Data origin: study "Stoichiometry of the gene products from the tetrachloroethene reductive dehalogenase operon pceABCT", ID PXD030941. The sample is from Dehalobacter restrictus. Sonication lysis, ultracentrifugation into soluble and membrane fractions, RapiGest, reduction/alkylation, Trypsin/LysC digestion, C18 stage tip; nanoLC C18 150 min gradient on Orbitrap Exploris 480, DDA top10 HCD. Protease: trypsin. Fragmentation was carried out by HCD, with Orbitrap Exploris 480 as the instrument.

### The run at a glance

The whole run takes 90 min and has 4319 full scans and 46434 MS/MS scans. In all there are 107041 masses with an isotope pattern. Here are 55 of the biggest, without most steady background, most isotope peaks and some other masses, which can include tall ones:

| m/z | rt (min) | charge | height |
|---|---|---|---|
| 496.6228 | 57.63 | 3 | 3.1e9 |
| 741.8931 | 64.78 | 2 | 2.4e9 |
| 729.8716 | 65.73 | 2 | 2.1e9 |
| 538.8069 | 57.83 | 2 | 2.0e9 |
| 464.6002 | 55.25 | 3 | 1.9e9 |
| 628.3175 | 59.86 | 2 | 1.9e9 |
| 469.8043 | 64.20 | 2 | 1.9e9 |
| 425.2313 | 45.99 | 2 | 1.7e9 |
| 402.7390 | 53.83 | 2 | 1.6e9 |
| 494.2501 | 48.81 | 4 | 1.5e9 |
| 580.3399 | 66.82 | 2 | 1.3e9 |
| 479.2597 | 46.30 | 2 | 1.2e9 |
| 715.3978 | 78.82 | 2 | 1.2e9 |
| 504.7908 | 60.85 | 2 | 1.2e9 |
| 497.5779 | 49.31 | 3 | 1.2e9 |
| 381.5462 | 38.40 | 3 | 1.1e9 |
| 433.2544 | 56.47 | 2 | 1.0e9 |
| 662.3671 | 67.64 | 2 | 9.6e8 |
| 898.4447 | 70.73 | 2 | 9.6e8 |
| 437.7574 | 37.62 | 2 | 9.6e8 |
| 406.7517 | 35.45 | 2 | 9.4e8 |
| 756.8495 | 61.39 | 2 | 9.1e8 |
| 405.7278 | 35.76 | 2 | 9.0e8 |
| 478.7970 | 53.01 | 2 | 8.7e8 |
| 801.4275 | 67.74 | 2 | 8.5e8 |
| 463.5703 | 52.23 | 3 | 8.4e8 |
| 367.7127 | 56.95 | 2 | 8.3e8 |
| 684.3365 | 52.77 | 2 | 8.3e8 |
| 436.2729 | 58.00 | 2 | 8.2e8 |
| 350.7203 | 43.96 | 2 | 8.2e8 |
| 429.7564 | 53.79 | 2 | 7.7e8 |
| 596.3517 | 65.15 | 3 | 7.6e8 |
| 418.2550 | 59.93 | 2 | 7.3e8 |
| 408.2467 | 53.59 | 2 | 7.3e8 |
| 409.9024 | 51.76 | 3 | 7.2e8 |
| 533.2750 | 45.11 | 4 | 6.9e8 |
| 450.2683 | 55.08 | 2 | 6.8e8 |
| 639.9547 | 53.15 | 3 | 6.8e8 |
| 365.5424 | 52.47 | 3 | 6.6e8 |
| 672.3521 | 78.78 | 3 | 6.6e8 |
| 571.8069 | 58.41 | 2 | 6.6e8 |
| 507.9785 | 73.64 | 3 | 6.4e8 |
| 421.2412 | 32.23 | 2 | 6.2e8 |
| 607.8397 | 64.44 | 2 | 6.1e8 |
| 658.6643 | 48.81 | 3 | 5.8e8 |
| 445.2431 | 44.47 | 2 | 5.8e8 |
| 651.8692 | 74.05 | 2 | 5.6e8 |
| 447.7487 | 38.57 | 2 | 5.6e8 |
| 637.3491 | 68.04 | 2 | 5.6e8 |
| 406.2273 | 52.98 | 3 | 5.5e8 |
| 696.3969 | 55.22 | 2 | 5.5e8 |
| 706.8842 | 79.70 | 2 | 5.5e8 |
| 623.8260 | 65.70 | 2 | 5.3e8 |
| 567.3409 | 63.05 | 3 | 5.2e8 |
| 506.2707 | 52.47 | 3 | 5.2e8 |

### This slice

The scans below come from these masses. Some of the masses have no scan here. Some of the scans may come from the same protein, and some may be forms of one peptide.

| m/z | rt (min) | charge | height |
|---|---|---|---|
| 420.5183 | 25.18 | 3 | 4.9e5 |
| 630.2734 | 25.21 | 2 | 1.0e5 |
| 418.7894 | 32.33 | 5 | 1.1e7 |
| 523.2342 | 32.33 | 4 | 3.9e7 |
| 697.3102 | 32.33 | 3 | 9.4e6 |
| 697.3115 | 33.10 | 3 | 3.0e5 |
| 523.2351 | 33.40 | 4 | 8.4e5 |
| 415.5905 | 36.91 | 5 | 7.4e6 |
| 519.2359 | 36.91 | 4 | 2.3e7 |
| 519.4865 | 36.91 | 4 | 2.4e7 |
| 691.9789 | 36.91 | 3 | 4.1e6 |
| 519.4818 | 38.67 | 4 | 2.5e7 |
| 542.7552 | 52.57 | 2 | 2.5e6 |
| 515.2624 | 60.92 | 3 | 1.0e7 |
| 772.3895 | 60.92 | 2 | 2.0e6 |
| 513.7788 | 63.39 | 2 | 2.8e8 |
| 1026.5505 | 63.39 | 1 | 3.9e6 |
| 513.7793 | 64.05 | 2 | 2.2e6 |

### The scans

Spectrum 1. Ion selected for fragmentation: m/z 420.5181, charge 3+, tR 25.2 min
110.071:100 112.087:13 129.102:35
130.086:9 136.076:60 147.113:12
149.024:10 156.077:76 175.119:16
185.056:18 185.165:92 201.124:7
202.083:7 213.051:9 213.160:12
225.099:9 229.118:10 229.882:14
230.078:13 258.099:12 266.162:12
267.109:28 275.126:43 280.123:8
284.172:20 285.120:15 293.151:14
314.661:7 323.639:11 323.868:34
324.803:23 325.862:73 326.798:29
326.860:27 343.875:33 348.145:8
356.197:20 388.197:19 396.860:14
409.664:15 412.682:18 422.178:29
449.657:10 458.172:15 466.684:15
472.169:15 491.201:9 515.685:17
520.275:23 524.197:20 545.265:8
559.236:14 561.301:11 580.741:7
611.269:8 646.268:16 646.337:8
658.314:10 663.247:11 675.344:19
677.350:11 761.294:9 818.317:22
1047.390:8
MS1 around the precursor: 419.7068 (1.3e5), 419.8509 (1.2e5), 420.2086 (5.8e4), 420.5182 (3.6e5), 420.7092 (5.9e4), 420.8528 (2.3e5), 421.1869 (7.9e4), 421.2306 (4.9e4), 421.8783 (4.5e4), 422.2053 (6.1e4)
Peptide call: VIDNGDSHHEH (secure)
Source protein: Diguanylate cyclase (GQ588_12120, A0A857DJ63)
Assigned peaks: 110.071 -> immonium H; 185.165 -> a2; 156.077 -> y1; 275.126 -> int(HH); 422.178 -> y3; 267.109 -> y2-H2O; 818.317 -> y7; 524.197 -> y9(2+); 515.685 -> y9-NH3(2+); 646.268 -> y5; 285.120 -> y2; 466.684 -> y8(2+); 458.172 -> y8-NH3(2+); 409.664 -> y7(2+); 559.236 -> y4; 230.078 -> int(DN); 213.160 -> b2; 323.639 -> y5(2+); 229.118 -> int(ID); 225.099 -> int(SH); 491.201 -> int(SHHE); 761.294 -> y6; 280.123 -> y4(2+); 1047.390 -> y9; 580.741 -> y10(2+); 202.083 -> int(DN-CO); 201.124 -> int(ID-CO)

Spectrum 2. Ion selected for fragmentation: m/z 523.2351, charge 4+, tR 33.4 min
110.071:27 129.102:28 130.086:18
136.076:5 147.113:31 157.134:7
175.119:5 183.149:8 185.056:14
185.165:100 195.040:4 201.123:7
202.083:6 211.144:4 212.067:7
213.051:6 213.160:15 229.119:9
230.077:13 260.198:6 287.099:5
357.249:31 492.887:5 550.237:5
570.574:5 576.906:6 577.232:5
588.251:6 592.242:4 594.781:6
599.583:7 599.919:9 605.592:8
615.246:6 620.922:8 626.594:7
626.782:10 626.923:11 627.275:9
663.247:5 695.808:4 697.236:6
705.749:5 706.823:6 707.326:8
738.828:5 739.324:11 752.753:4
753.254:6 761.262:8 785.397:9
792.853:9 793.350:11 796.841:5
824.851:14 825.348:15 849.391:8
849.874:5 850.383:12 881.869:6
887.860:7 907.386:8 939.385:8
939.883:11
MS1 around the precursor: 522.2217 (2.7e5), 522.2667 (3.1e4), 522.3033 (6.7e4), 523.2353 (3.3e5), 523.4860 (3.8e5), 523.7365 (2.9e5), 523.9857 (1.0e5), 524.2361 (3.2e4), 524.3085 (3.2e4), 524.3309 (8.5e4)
Compared with scan 1, the neutral mass is about 830.38 Da heavier. The peaks in common include scan 1's b2. Moved by the same mass, divided by the ion's charge: scan 1's y5(2+) to 738.828 (y12(2+) here), y7(2+) to 824.851 (y14(2+) here), y8(2+) to 881.869 (y15(2+) here), y9(2+) to 939.385 (y16(2+) here).
Peptide call: VIDNGDSHHEHGM[Oxidation]C[Carbamidomethyl]QPLK (secure)
Source protein: Diguanylate cyclase (GQ588_12120, A0A857DJ63)
Assigned peaks: 185.165 -> a2; 357.249 -> y3; 147.113 -> y1; 129.102 -> y1-H2O; 110.071 -> immonium H; 130.086 -> y1-NH3; 825.348 -> y14(2+) isotope; 213.160 -> b2; 824.851 -> y14(2+); 230.077 -> int(DN); 626.923 -> y16(3+) isotope; 793.350 -> y14-CH4SO(2+) isotope; 939.883 -> y16(2+) isotope; 626.782 -> y10(2+); 792.853 -> y14-CH4SO(2+); 785.397 -> y7-CH4SO; 229.119 -> int(ID); 849.391 -> y7; 183.149 -> int(PL-CO); 907.386 -> y16-CH4SO(2+); 939.385 -> y16(2+); 626.594 -> y16(3+); 201.123 -> int(ID-CO); 594.781 -> y10-CH4SO(2+); 588.251 -> y15(3+); 881.869 -> y15(2+); 202.083 -> int(DN-CO); 260.198 -> y2; 738.828 -> y12(2+); 287.099 -> int(DNG); 550.237 -> y14(3+); 492.887 -> y12(3+); 849.874 -> y15-CH4SO(2+); 211.144 -> int(PL)

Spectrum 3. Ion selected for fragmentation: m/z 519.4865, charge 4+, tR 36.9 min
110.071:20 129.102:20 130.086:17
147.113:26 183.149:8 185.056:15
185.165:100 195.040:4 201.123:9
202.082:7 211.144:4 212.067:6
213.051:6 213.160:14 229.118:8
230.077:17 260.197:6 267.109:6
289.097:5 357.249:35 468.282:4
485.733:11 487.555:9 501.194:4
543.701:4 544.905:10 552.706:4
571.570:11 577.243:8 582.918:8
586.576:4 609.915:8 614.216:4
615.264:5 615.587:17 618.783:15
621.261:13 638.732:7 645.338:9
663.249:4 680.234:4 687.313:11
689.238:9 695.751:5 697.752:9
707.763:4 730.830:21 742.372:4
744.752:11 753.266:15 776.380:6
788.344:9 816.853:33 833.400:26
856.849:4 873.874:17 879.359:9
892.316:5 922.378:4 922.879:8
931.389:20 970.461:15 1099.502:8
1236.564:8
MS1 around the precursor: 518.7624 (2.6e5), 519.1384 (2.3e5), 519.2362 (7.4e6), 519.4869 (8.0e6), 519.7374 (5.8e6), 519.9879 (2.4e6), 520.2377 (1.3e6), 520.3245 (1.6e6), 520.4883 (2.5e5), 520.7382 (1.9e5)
Peptide call: VIDNGDSHHEHGMC[Carbamidomethyl]QPLK selected as M+1 (secure)
Source protein: Diguanylate cyclase (GQ588_12120, A0A857DJ63)
Assigned peaks: 185.165 -> a2; 357.249 -> y3; 816.853 -> y14(2+); 833.400 -> y7; 147.113 -> y1; 730.830 -> y12(2+); 110.071 -> immonium H; 129.102 -> y1-H2O; 931.389 -> y16(2+); 873.874 -> y15(2+); 230.077 -> int(DN); 130.086 -> y1-NH3; 618.783 -> y10(2+); 970.461 -> y8; 213.160 -> b2; 485.733 -> y8(2+); 687.313 -> y11(2+); 544.905 -> y14(3+); 645.338 -> y5; 788.344 -> y13(2+); 487.555 -> y12(3+); 201.123 -> int(ID-CO); 1236.564 -> y10; 1099.502 -> y9; 183.149 -> int(PL-CO); 582.918 -> y15(3+); 229.118 -> int(ID); 922.879 -> y16-NH3(2+); 202.082 -> int(DN-CO); 267.109 -> int(HE); 260.197 -> y2; 776.380 -> y6; 289.097 -> int(C[Carbamidomethyl]Q); 468.282 -> y4-NH3; 211.144 -> int(PL); 922.378 -> y16-H2O(2+)

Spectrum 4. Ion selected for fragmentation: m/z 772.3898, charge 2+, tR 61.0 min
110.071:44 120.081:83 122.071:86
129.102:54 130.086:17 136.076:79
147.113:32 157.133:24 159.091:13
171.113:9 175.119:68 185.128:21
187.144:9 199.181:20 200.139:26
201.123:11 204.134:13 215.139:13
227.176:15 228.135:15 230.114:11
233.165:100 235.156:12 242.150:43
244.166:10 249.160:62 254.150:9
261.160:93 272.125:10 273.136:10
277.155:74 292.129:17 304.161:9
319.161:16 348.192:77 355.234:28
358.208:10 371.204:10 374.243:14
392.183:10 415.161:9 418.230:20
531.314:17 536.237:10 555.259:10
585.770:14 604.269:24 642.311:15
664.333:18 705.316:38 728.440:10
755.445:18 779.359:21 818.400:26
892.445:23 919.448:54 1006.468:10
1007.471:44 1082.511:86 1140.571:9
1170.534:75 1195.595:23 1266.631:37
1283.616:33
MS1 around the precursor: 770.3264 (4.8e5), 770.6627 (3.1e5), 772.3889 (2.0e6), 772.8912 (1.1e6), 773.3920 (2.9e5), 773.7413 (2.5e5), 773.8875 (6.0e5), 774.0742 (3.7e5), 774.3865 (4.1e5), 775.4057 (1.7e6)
Peptide call: FLIYDLDKEEMK (secure)
Source protein: Diguanylate cyclase (GQ588_12120, A0A857DJ63)
Assigned peaks: 233.165 -> a2; 261.160 -> b2; 120.081 -> immonium F; 136.076 -> immonium Y; 1170.534 -> y9; 129.102 -> y1-H2O; 1007.471 -> y8; 1266.631 -> b10; 1283.616 -> y10; 147.113 -> y1; 892.445 -> y7; 779.359 -> y6; 664.333 -> y5; 130.086 -> y1-NH3; 642.311 -> y10(2+); 585.770 -> y9(2+); 374.243 -> b3; 536.237 -> y4; 392.183 -> int(IYD)

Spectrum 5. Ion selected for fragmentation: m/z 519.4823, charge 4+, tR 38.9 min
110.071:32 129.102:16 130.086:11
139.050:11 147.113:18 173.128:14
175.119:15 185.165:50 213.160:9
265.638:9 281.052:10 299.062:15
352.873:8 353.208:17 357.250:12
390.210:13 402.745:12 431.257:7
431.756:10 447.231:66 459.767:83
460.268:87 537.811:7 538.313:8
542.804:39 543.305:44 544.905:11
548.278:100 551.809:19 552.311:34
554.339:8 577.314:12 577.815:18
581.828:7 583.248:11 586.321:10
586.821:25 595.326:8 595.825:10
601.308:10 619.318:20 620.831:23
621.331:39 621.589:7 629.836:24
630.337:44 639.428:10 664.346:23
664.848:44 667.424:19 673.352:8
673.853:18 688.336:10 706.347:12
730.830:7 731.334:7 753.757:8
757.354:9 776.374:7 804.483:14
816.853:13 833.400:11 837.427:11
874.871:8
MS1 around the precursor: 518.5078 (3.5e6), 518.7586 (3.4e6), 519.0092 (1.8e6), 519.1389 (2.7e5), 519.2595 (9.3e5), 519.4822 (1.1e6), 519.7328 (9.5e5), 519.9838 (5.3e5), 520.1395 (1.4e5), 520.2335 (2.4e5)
Compared with scan 2, the neutral mass is about 15.01 Da lighter. Shared peaks include that scan's b2, y1 and y3. Moved by the same mass, divided by the ion's charge: that scan's y15(3+) to 583.248, y16(3+) to 621.589.
Peptide call: VIDN[Deamidated]GDSHHEHGMC[Carbamidomethyl]QPLK (favoured)
Source protein: Diguanylate cyclase (GQ588_12120, A0A857DJ63), if the peptide is right
Assigned peaks: 185.165 -> a2; 110.071 -> immonium H; 147.113 -> y1; 129.102 -> y1-H2O; 816.853 -> y14(2+); 357.250 -> y3; 833.400 -> y7; 544.905 -> y14(3+); 130.086 -> y1-NH3; 583.248 -> y15(3+); 213.160 -> b2; 621.589 -> y16(3+); 731.334 -> y12(2+) isotope; 776.374 -> y6; 730.830 -> y12(2+)

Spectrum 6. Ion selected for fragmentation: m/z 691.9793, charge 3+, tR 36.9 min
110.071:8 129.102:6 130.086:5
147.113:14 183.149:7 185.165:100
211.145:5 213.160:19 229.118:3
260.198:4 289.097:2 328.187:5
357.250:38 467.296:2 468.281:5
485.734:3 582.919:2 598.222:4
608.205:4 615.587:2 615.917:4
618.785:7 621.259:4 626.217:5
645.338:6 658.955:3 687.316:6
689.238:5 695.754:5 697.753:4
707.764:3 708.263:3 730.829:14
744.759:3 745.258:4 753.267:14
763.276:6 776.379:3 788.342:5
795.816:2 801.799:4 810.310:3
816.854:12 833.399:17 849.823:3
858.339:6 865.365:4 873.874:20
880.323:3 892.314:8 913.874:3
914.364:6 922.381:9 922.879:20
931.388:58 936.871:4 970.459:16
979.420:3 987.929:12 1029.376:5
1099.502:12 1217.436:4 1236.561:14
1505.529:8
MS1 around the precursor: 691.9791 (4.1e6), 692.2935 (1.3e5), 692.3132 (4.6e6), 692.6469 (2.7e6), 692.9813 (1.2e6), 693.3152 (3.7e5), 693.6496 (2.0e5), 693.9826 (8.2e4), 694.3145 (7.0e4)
Relative to scan 2, this peptide measures about 16.00 Da lighter. Shared peaks include that scan's b2, y1, y2 and y3. Shifted by that mass, divided by the ion's charge: that scan's y7 to 833.399, y10(2+) to 618.785, y12(2+) to 730.829, y14(2+) to 816.854, y15(2+) to 873.874.
Peptide call: VIDNGDSHHEHGMC[Carbamidomethyl]QPLK (secure)
Source protein: Diguanylate cyclase (GQ588_12120, A0A857DJ63)
Assigned peaks: 185.165 -> a2; 931.388 -> y16(2+); 357.250 -> y3; 873.874 -> y15(2+); 922.879 -> y16-NH3(2+); 213.160 -> b2; 833.399 -> y7; 970.459 -> y8; 730.829 -> y12(2+); 1236.561 -> y10; 147.113 -> y1; 987.929 -> y17(2+); 816.854 -> y14(2+); 1099.502 -> y9; 922.381 -> y16-H2O(2+); 110.071 -> immonium H; 183.149 -> int(PL-CO); 618.785 -> y10(2+); 687.316 -> y11(2+); 129.102 -> y1-H2O; 645.338 -> y5; 328.187 -> b3; 211.145 -> int(PL); 130.086 -> y1-NH3; 788.342 -> y13(2+); 468.281 -> y4-NH3; 865.365 -> y15-NH3(2+); 260.198 -> y2; 621.259 -> y16(3+); 229.118 -> int(ID); 658.955 -> y17(3+); 485.734 -> y8(2+); 979.420 -> y17-NH3(2+); 776.379 -> y6; 582.919 -> y15(3+); 289.097 -> int(C[Carbamidomethyl]Q); 467.296 -> y4-H2O

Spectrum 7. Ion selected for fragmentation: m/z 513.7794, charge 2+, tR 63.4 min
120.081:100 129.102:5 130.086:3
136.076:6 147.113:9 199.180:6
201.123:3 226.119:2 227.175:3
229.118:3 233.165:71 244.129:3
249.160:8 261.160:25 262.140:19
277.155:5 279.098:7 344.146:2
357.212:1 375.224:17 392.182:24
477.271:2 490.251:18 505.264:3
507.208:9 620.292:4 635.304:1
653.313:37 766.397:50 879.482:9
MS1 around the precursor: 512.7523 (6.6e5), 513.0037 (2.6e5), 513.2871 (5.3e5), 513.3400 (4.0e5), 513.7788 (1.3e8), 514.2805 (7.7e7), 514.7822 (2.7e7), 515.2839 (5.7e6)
Against scan 4, the neutral mass is about 517.22 Da lighter. Shared peaks include that scan's b2 and y1. Moved by the same mass: scan 4's y6 to 262.140 (y2 here), y7 to 375.224 (y3 here), y8 to 490.251 (y4 here), y9 to 653.313 (y5 here), y10 to 766.397 (y6 here).
Peptide call: FLIYDLDK (secure)
Source protein: Diguanylate cyclase (GQ588_12120, A0A857DJ63)
Assigned peaks: 120.081 -> immonium F; 233.165 -> a2; 766.397 -> y6; 653.313 -> y5; 261.160 -> b2; 392.182 -> int(IYD); 262.140 -> y2; 490.251 -> y4; 375.224 -> y3; 879.482 -> y7; 507.208 -> int(YDLD); 147.113 -> y1; 249.160 -> int(IY-CO); 279.098 -> int(YD); 136.076 -> immonium Y; 199.180 -> int(LI-CO); 277.155 -> int(IY); 129.102 -> y1-H2O; 505.264 -> parent-NH3(2+); 229.118 -> int(DL); 227.175 -> int(LI); 244.129 -> y2-H2O; 130.086 -> y1-NH3; 201.123 -> int(DL-CO); 344.146 -> int(DLD); 635.304 -> y5-H2O; 357.212 -> y3-H2O

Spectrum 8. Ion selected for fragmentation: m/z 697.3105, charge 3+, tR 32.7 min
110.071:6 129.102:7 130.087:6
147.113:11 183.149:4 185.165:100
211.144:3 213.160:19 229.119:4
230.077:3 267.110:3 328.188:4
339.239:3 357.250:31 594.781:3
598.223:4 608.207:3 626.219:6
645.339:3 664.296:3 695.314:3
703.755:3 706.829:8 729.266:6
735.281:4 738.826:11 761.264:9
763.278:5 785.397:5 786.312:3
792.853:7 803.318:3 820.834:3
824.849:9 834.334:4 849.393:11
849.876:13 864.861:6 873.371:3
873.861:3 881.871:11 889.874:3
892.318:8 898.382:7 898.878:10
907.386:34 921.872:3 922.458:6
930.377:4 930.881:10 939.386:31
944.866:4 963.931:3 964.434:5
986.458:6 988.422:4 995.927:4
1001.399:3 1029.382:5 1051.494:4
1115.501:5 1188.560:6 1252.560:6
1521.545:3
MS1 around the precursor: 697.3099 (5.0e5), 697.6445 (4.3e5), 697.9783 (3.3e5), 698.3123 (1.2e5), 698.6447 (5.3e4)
The same neutral mass as scan 2, in a different charge state. The peaks in common include that scan's b2, y1, y3, y7, y12(2+), y14(2+), y15(2+) and y16(2+).
Peptide call: VIDNGDSHHEHGM[Oxidation]C[Carbamidomethyl]QPLK (secure)
Source protein: Diguanylate cyclase (GQ588_12120, A0A857DJ63)
Assigned peaks: 185.165 -> a2; 907.386 -> y16-CH4SO(2+); 357.250 -> y3; 939.386 -> y16(2+); 213.160 -> b2; 849.876 -> y15-CH4SO(2+); 881.871 -> y15(2+); 738.826 -> y12(2+); 849.393 -> y7; 147.113 -> y1; 930.881 -> y16-NH3(2+); 824.849 -> y14(2+); 706.829 -> y12-CH4SO(2+); 792.853 -> y14-CH4SO(2+); 129.102 -> y1-H2O; 1188.560 -> y10-CH4SO; 110.071 -> immonium H; 986.458 -> y8; 922.458 -> y8-CH4SO; 130.087 -> y1-NH3; 1252.560 -> y10; 964.434 -> y17-CH4SO(2+) isotope; 785.397 -> y7-CH4SO; 1115.501 -> y9; 229.119 -> int(ID); 1051.494 -> y9-CH4SO; 328.188 -> b3; 995.927 -> y17(2+); 183.149 -> int(PL-CO); 930.377 -> y16-H2O(2+); 267.110 -> int(HE); 695.314 -> y11(2+); 230.077 -> int(DN); 645.339 -> y5; 339.239 -> y3-H2O; 963.931 -> y17-CH4SO(2+); 803.318 -> b14(2+); 211.144 -> int(PL); 873.371 -> y15-NH3(2+)

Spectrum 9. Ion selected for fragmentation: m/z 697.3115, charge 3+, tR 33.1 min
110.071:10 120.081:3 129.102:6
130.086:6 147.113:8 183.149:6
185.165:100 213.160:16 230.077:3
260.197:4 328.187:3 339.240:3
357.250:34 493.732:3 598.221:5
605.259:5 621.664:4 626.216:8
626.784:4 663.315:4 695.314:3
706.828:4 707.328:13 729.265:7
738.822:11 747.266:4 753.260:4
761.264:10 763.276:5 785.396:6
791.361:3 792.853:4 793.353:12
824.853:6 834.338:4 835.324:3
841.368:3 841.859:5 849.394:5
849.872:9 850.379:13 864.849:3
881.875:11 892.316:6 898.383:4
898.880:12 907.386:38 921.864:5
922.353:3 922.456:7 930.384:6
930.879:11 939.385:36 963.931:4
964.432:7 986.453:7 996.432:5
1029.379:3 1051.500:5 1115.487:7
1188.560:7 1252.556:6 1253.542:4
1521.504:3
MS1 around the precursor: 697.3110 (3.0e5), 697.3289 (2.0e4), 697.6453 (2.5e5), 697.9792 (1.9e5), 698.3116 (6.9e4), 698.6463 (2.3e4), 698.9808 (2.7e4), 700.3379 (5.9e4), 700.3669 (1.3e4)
The same neutral mass as scan 2, in a different charge state and at about the same time. Shared peaks include that scan's y2, y3, y7, y10(2+), y12(2+), y14(2+), y15(2+) and y16(2+).
Peptide call: VIDNGDSHHEHGM[Oxidation]C[Carbamidomethyl]QPLK (secure)
Source protein: Diguanylate cyclase (GQ588_12120, A0A857DJ63)
Assigned peaks: 185.165 -> a2; 907.386 -> y16-CH4SO(2+); 939.385 -> y16(2+); 357.250 -> y3; 213.160 -> b2; 850.379 -> y15-CH4SO(2+) isotope; 881.875 -> y15(2+); 930.879 -> y16-NH3(2+); 738.822 -> y12(2+); 110.071 -> immonium H; 849.872 -> y15-CH4SO(2+); 147.113 -> y1; 922.456 -> y8-CH4SO; 986.453 -> y8; 1115.487 -> y9; 1188.560 -> y10-CH4SO; 824.853 -> y14(2+); 785.396 -> y7-CH4SO; 1252.556 -> y10; 930.384 -> y16-H2O(2+); 129.102 -> y1-H2O; 130.086 -> y1-NH3; 1051.500 -> y9-CH4SO; 849.394 -> y7; 792.853 -> y14-CH4SO(2+); 626.784 -> y10(2+); 706.828 -> y12-CH4SO(2+); 663.315 -> y11-CH4SO(2+); 260.197 -> y2; 493.732 -> y8(2+); 328.187 -> b3; 695.314 -> y11(2+); 339.240 -> y3-H2O; 230.077 -> int(DN)

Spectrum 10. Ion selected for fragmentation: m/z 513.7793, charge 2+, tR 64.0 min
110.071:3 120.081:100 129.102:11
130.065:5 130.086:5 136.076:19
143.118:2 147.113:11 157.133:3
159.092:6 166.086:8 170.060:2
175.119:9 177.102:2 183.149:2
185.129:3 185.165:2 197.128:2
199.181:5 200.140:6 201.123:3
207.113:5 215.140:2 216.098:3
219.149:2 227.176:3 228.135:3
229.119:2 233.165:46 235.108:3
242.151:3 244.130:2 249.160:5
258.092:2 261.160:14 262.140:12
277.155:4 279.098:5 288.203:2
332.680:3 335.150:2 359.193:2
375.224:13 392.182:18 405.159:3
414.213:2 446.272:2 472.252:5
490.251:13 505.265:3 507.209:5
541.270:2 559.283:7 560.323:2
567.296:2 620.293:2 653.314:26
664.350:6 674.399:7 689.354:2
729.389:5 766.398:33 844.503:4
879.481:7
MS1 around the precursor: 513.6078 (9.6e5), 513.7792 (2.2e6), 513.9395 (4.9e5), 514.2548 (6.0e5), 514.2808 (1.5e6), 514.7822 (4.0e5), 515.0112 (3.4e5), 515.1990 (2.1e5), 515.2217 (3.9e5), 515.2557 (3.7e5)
The same precursor as scan 7. Shared peaks include scan 7's b2, y1, y2, y3, y4, y5, y6 and y7.
Peptide call: FLIYDLDK (secure)
Source protein: Diguanylate cyclase (GQ588_12120, A0A857DJ63)
Assigned peaks: 120.081 -> immonium F; 233.165 -> a2; 766.398 -> y6; 653.314 -> y5; 136.076 -> immonium Y; 392.182 -> int(IYD); 261.160 -> b2; 375.224 -> y3; 490.251 -> y4; 262.140 -> y2; 147.113 -> y1; 129.102 -> y1-H2O; 879.481 -> y7; 199.181 -> int(LI-CO); 507.209 -> int(YDLD); 130.086 -> y1-NH3; 249.160 -> int(IY-CO); 279.098 -> int(YD); 277.155 -> int(IY); 227.176 -> int(LI); 201.123 -> int(DL-CO); 505.265 -> parent-NH3(2+); 244.130 -> y2-H2O; 229.119 -> int(DL)

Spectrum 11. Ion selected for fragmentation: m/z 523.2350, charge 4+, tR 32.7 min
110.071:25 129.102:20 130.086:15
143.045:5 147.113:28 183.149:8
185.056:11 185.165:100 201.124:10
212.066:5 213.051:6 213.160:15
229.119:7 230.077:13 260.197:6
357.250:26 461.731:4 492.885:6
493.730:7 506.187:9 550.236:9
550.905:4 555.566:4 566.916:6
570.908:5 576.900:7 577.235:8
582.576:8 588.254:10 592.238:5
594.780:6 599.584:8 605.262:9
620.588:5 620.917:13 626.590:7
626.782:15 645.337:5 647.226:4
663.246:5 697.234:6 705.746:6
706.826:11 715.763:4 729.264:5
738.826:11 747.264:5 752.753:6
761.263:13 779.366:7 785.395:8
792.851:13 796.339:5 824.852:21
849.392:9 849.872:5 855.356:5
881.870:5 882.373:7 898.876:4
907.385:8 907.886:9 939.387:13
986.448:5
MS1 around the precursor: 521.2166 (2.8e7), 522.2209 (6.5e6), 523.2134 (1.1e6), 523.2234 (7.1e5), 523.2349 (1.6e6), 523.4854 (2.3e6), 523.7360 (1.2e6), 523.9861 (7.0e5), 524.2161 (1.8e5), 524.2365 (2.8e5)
Same precursor as scan 2. Shared peaks include scan 2's y12(2+), y12(3+), y14(2+), y14(3+), y15(2+), y15(3+), y16(2+) and y16(3+).
Peptide call: VIDNGDSHHEHGM[Oxidation]C[Carbamidomethyl]QPLK (secure)
Source protein: Diguanylate cyclase (GQ588_12120, A0A857DJ63)
Assigned peaks: 185.165 -> a2; 147.113 -> y1; 357.250 -> y3; 110.071 -> immonium H; 824.852 -> y14(2+); 129.102 -> y1-H2O; 213.160 -> b2; 626.782 -> y10(2+); 130.086 -> y1-NH3; 792.851 -> y14-CH4SO(2+); 939.387 -> y16(2+); 230.077 -> int(DN); 706.826 -> y12-CH4SO(2+); 738.826 -> y12(2+); 201.124 -> int(ID-CO); 588.254 -> y15(3+); 849.392 -> y7; 907.886 -> y16-CH4SO(2+) isotope; 550.236 -> y14(3+); 785.395 -> y7-CH4SO; 907.385 -> y16-CH4SO(2+); 229.119 -> int(ID); 882.373 -> y15(2+) isotope; 626.590 -> y16(3+); 493.730 -> y8(2+); 594.780 -> y10-CH4SO(2+); 260.197 -> y2; 492.885 -> y12(3+); 645.337 -> y5; 881.870 -> y15(2+); 796.339 -> y13(2+); 986.448 -> y8; 849.872 -> y15-CH4SO(2+); 461.731 -> y8-CH4SO(2+)

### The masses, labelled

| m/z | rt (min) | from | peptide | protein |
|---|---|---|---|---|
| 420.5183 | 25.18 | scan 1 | VIDNGDSHHEH | Diguanylate cyclase (A0A857DJ63) |
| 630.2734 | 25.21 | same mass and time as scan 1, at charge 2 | VIDNGDSHHEH | Diguanylate cyclase (A0A857DJ63) |
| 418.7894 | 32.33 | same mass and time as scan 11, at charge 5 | VIDNGDSHHEHGM[Oxidation]C[Carbamidomethyl]QPLK | Diguanylate cyclase (A0A857DJ63) |
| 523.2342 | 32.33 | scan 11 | VIDNGDSHHEHGM[Oxidation]C[Carbamidomethyl]QPLK | Diguanylate cyclase (A0A857DJ63) |
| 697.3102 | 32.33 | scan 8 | VIDNGDSHHEHGM[Oxidation]C[Carbamidomethyl]QPLK | Diguanylate cyclase (A0A857DJ63) |
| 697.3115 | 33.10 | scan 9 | VIDNGDSHHEHGM[Oxidation]C[Carbamidomethyl]QPLK | Diguanylate cyclase (A0A857DJ63) |
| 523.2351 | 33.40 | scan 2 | VIDNGDSHHEHGM[Oxidation]C[Carbamidomethyl]QPLK | Diguanylate cyclase (A0A857DJ63) |
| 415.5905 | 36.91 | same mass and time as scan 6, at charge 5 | VIDNGDSHHEHGMC[Carbamidomethyl]QPLK | Diguanylate cyclase (A0A857DJ63) |
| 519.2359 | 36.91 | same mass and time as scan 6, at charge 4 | VIDNGDSHHEHGMC[Carbamidomethyl]QPLK | Diguanylate cyclase (A0A857DJ63) |
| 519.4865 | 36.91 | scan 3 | VIDNGDSHHEHGMC[Carbamidomethyl]QPLK selected as M+1 | Diguanylate cyclase (A0A857DJ63) |
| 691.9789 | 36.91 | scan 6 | VIDNGDSHHEHGMC[Carbamidomethyl]QPLK | Diguanylate cyclase (A0A857DJ63) |
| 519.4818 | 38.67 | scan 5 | VIDN[Deamidated]GDSHHEHGMC[Carbamidomethyl]QPLK (uncertain) | Diguanylate cyclase (A0A857DJ63), if the peptide is right |
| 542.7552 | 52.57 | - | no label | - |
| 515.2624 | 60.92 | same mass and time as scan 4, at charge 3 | FLIYDLDKEEMK | Diguanylate cyclase (A0A857DJ63) |
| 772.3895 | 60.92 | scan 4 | FLIYDLDKEEMK | Diguanylate cyclase (A0A857DJ63) |
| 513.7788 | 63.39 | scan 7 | FLIYDLDK | Diguanylate cyclase (A0A857DJ63) |
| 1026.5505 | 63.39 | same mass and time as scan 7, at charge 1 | FLIYDLDK | Diguanylate cyclase (A0A857DJ63) |
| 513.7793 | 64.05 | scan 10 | FLIYDLDK | Diguanylate cyclase (A0A857DJ63) |

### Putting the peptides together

- Scans 1, 2, 3, 4, 6, 7, 8, 9, 10 and 11: 4 peptides of Diguanylate cyclase (GQ588_12120, A0A857DJ63). These scans cover residues 27-56 of its 121 residues. Scan 5 may belong here too.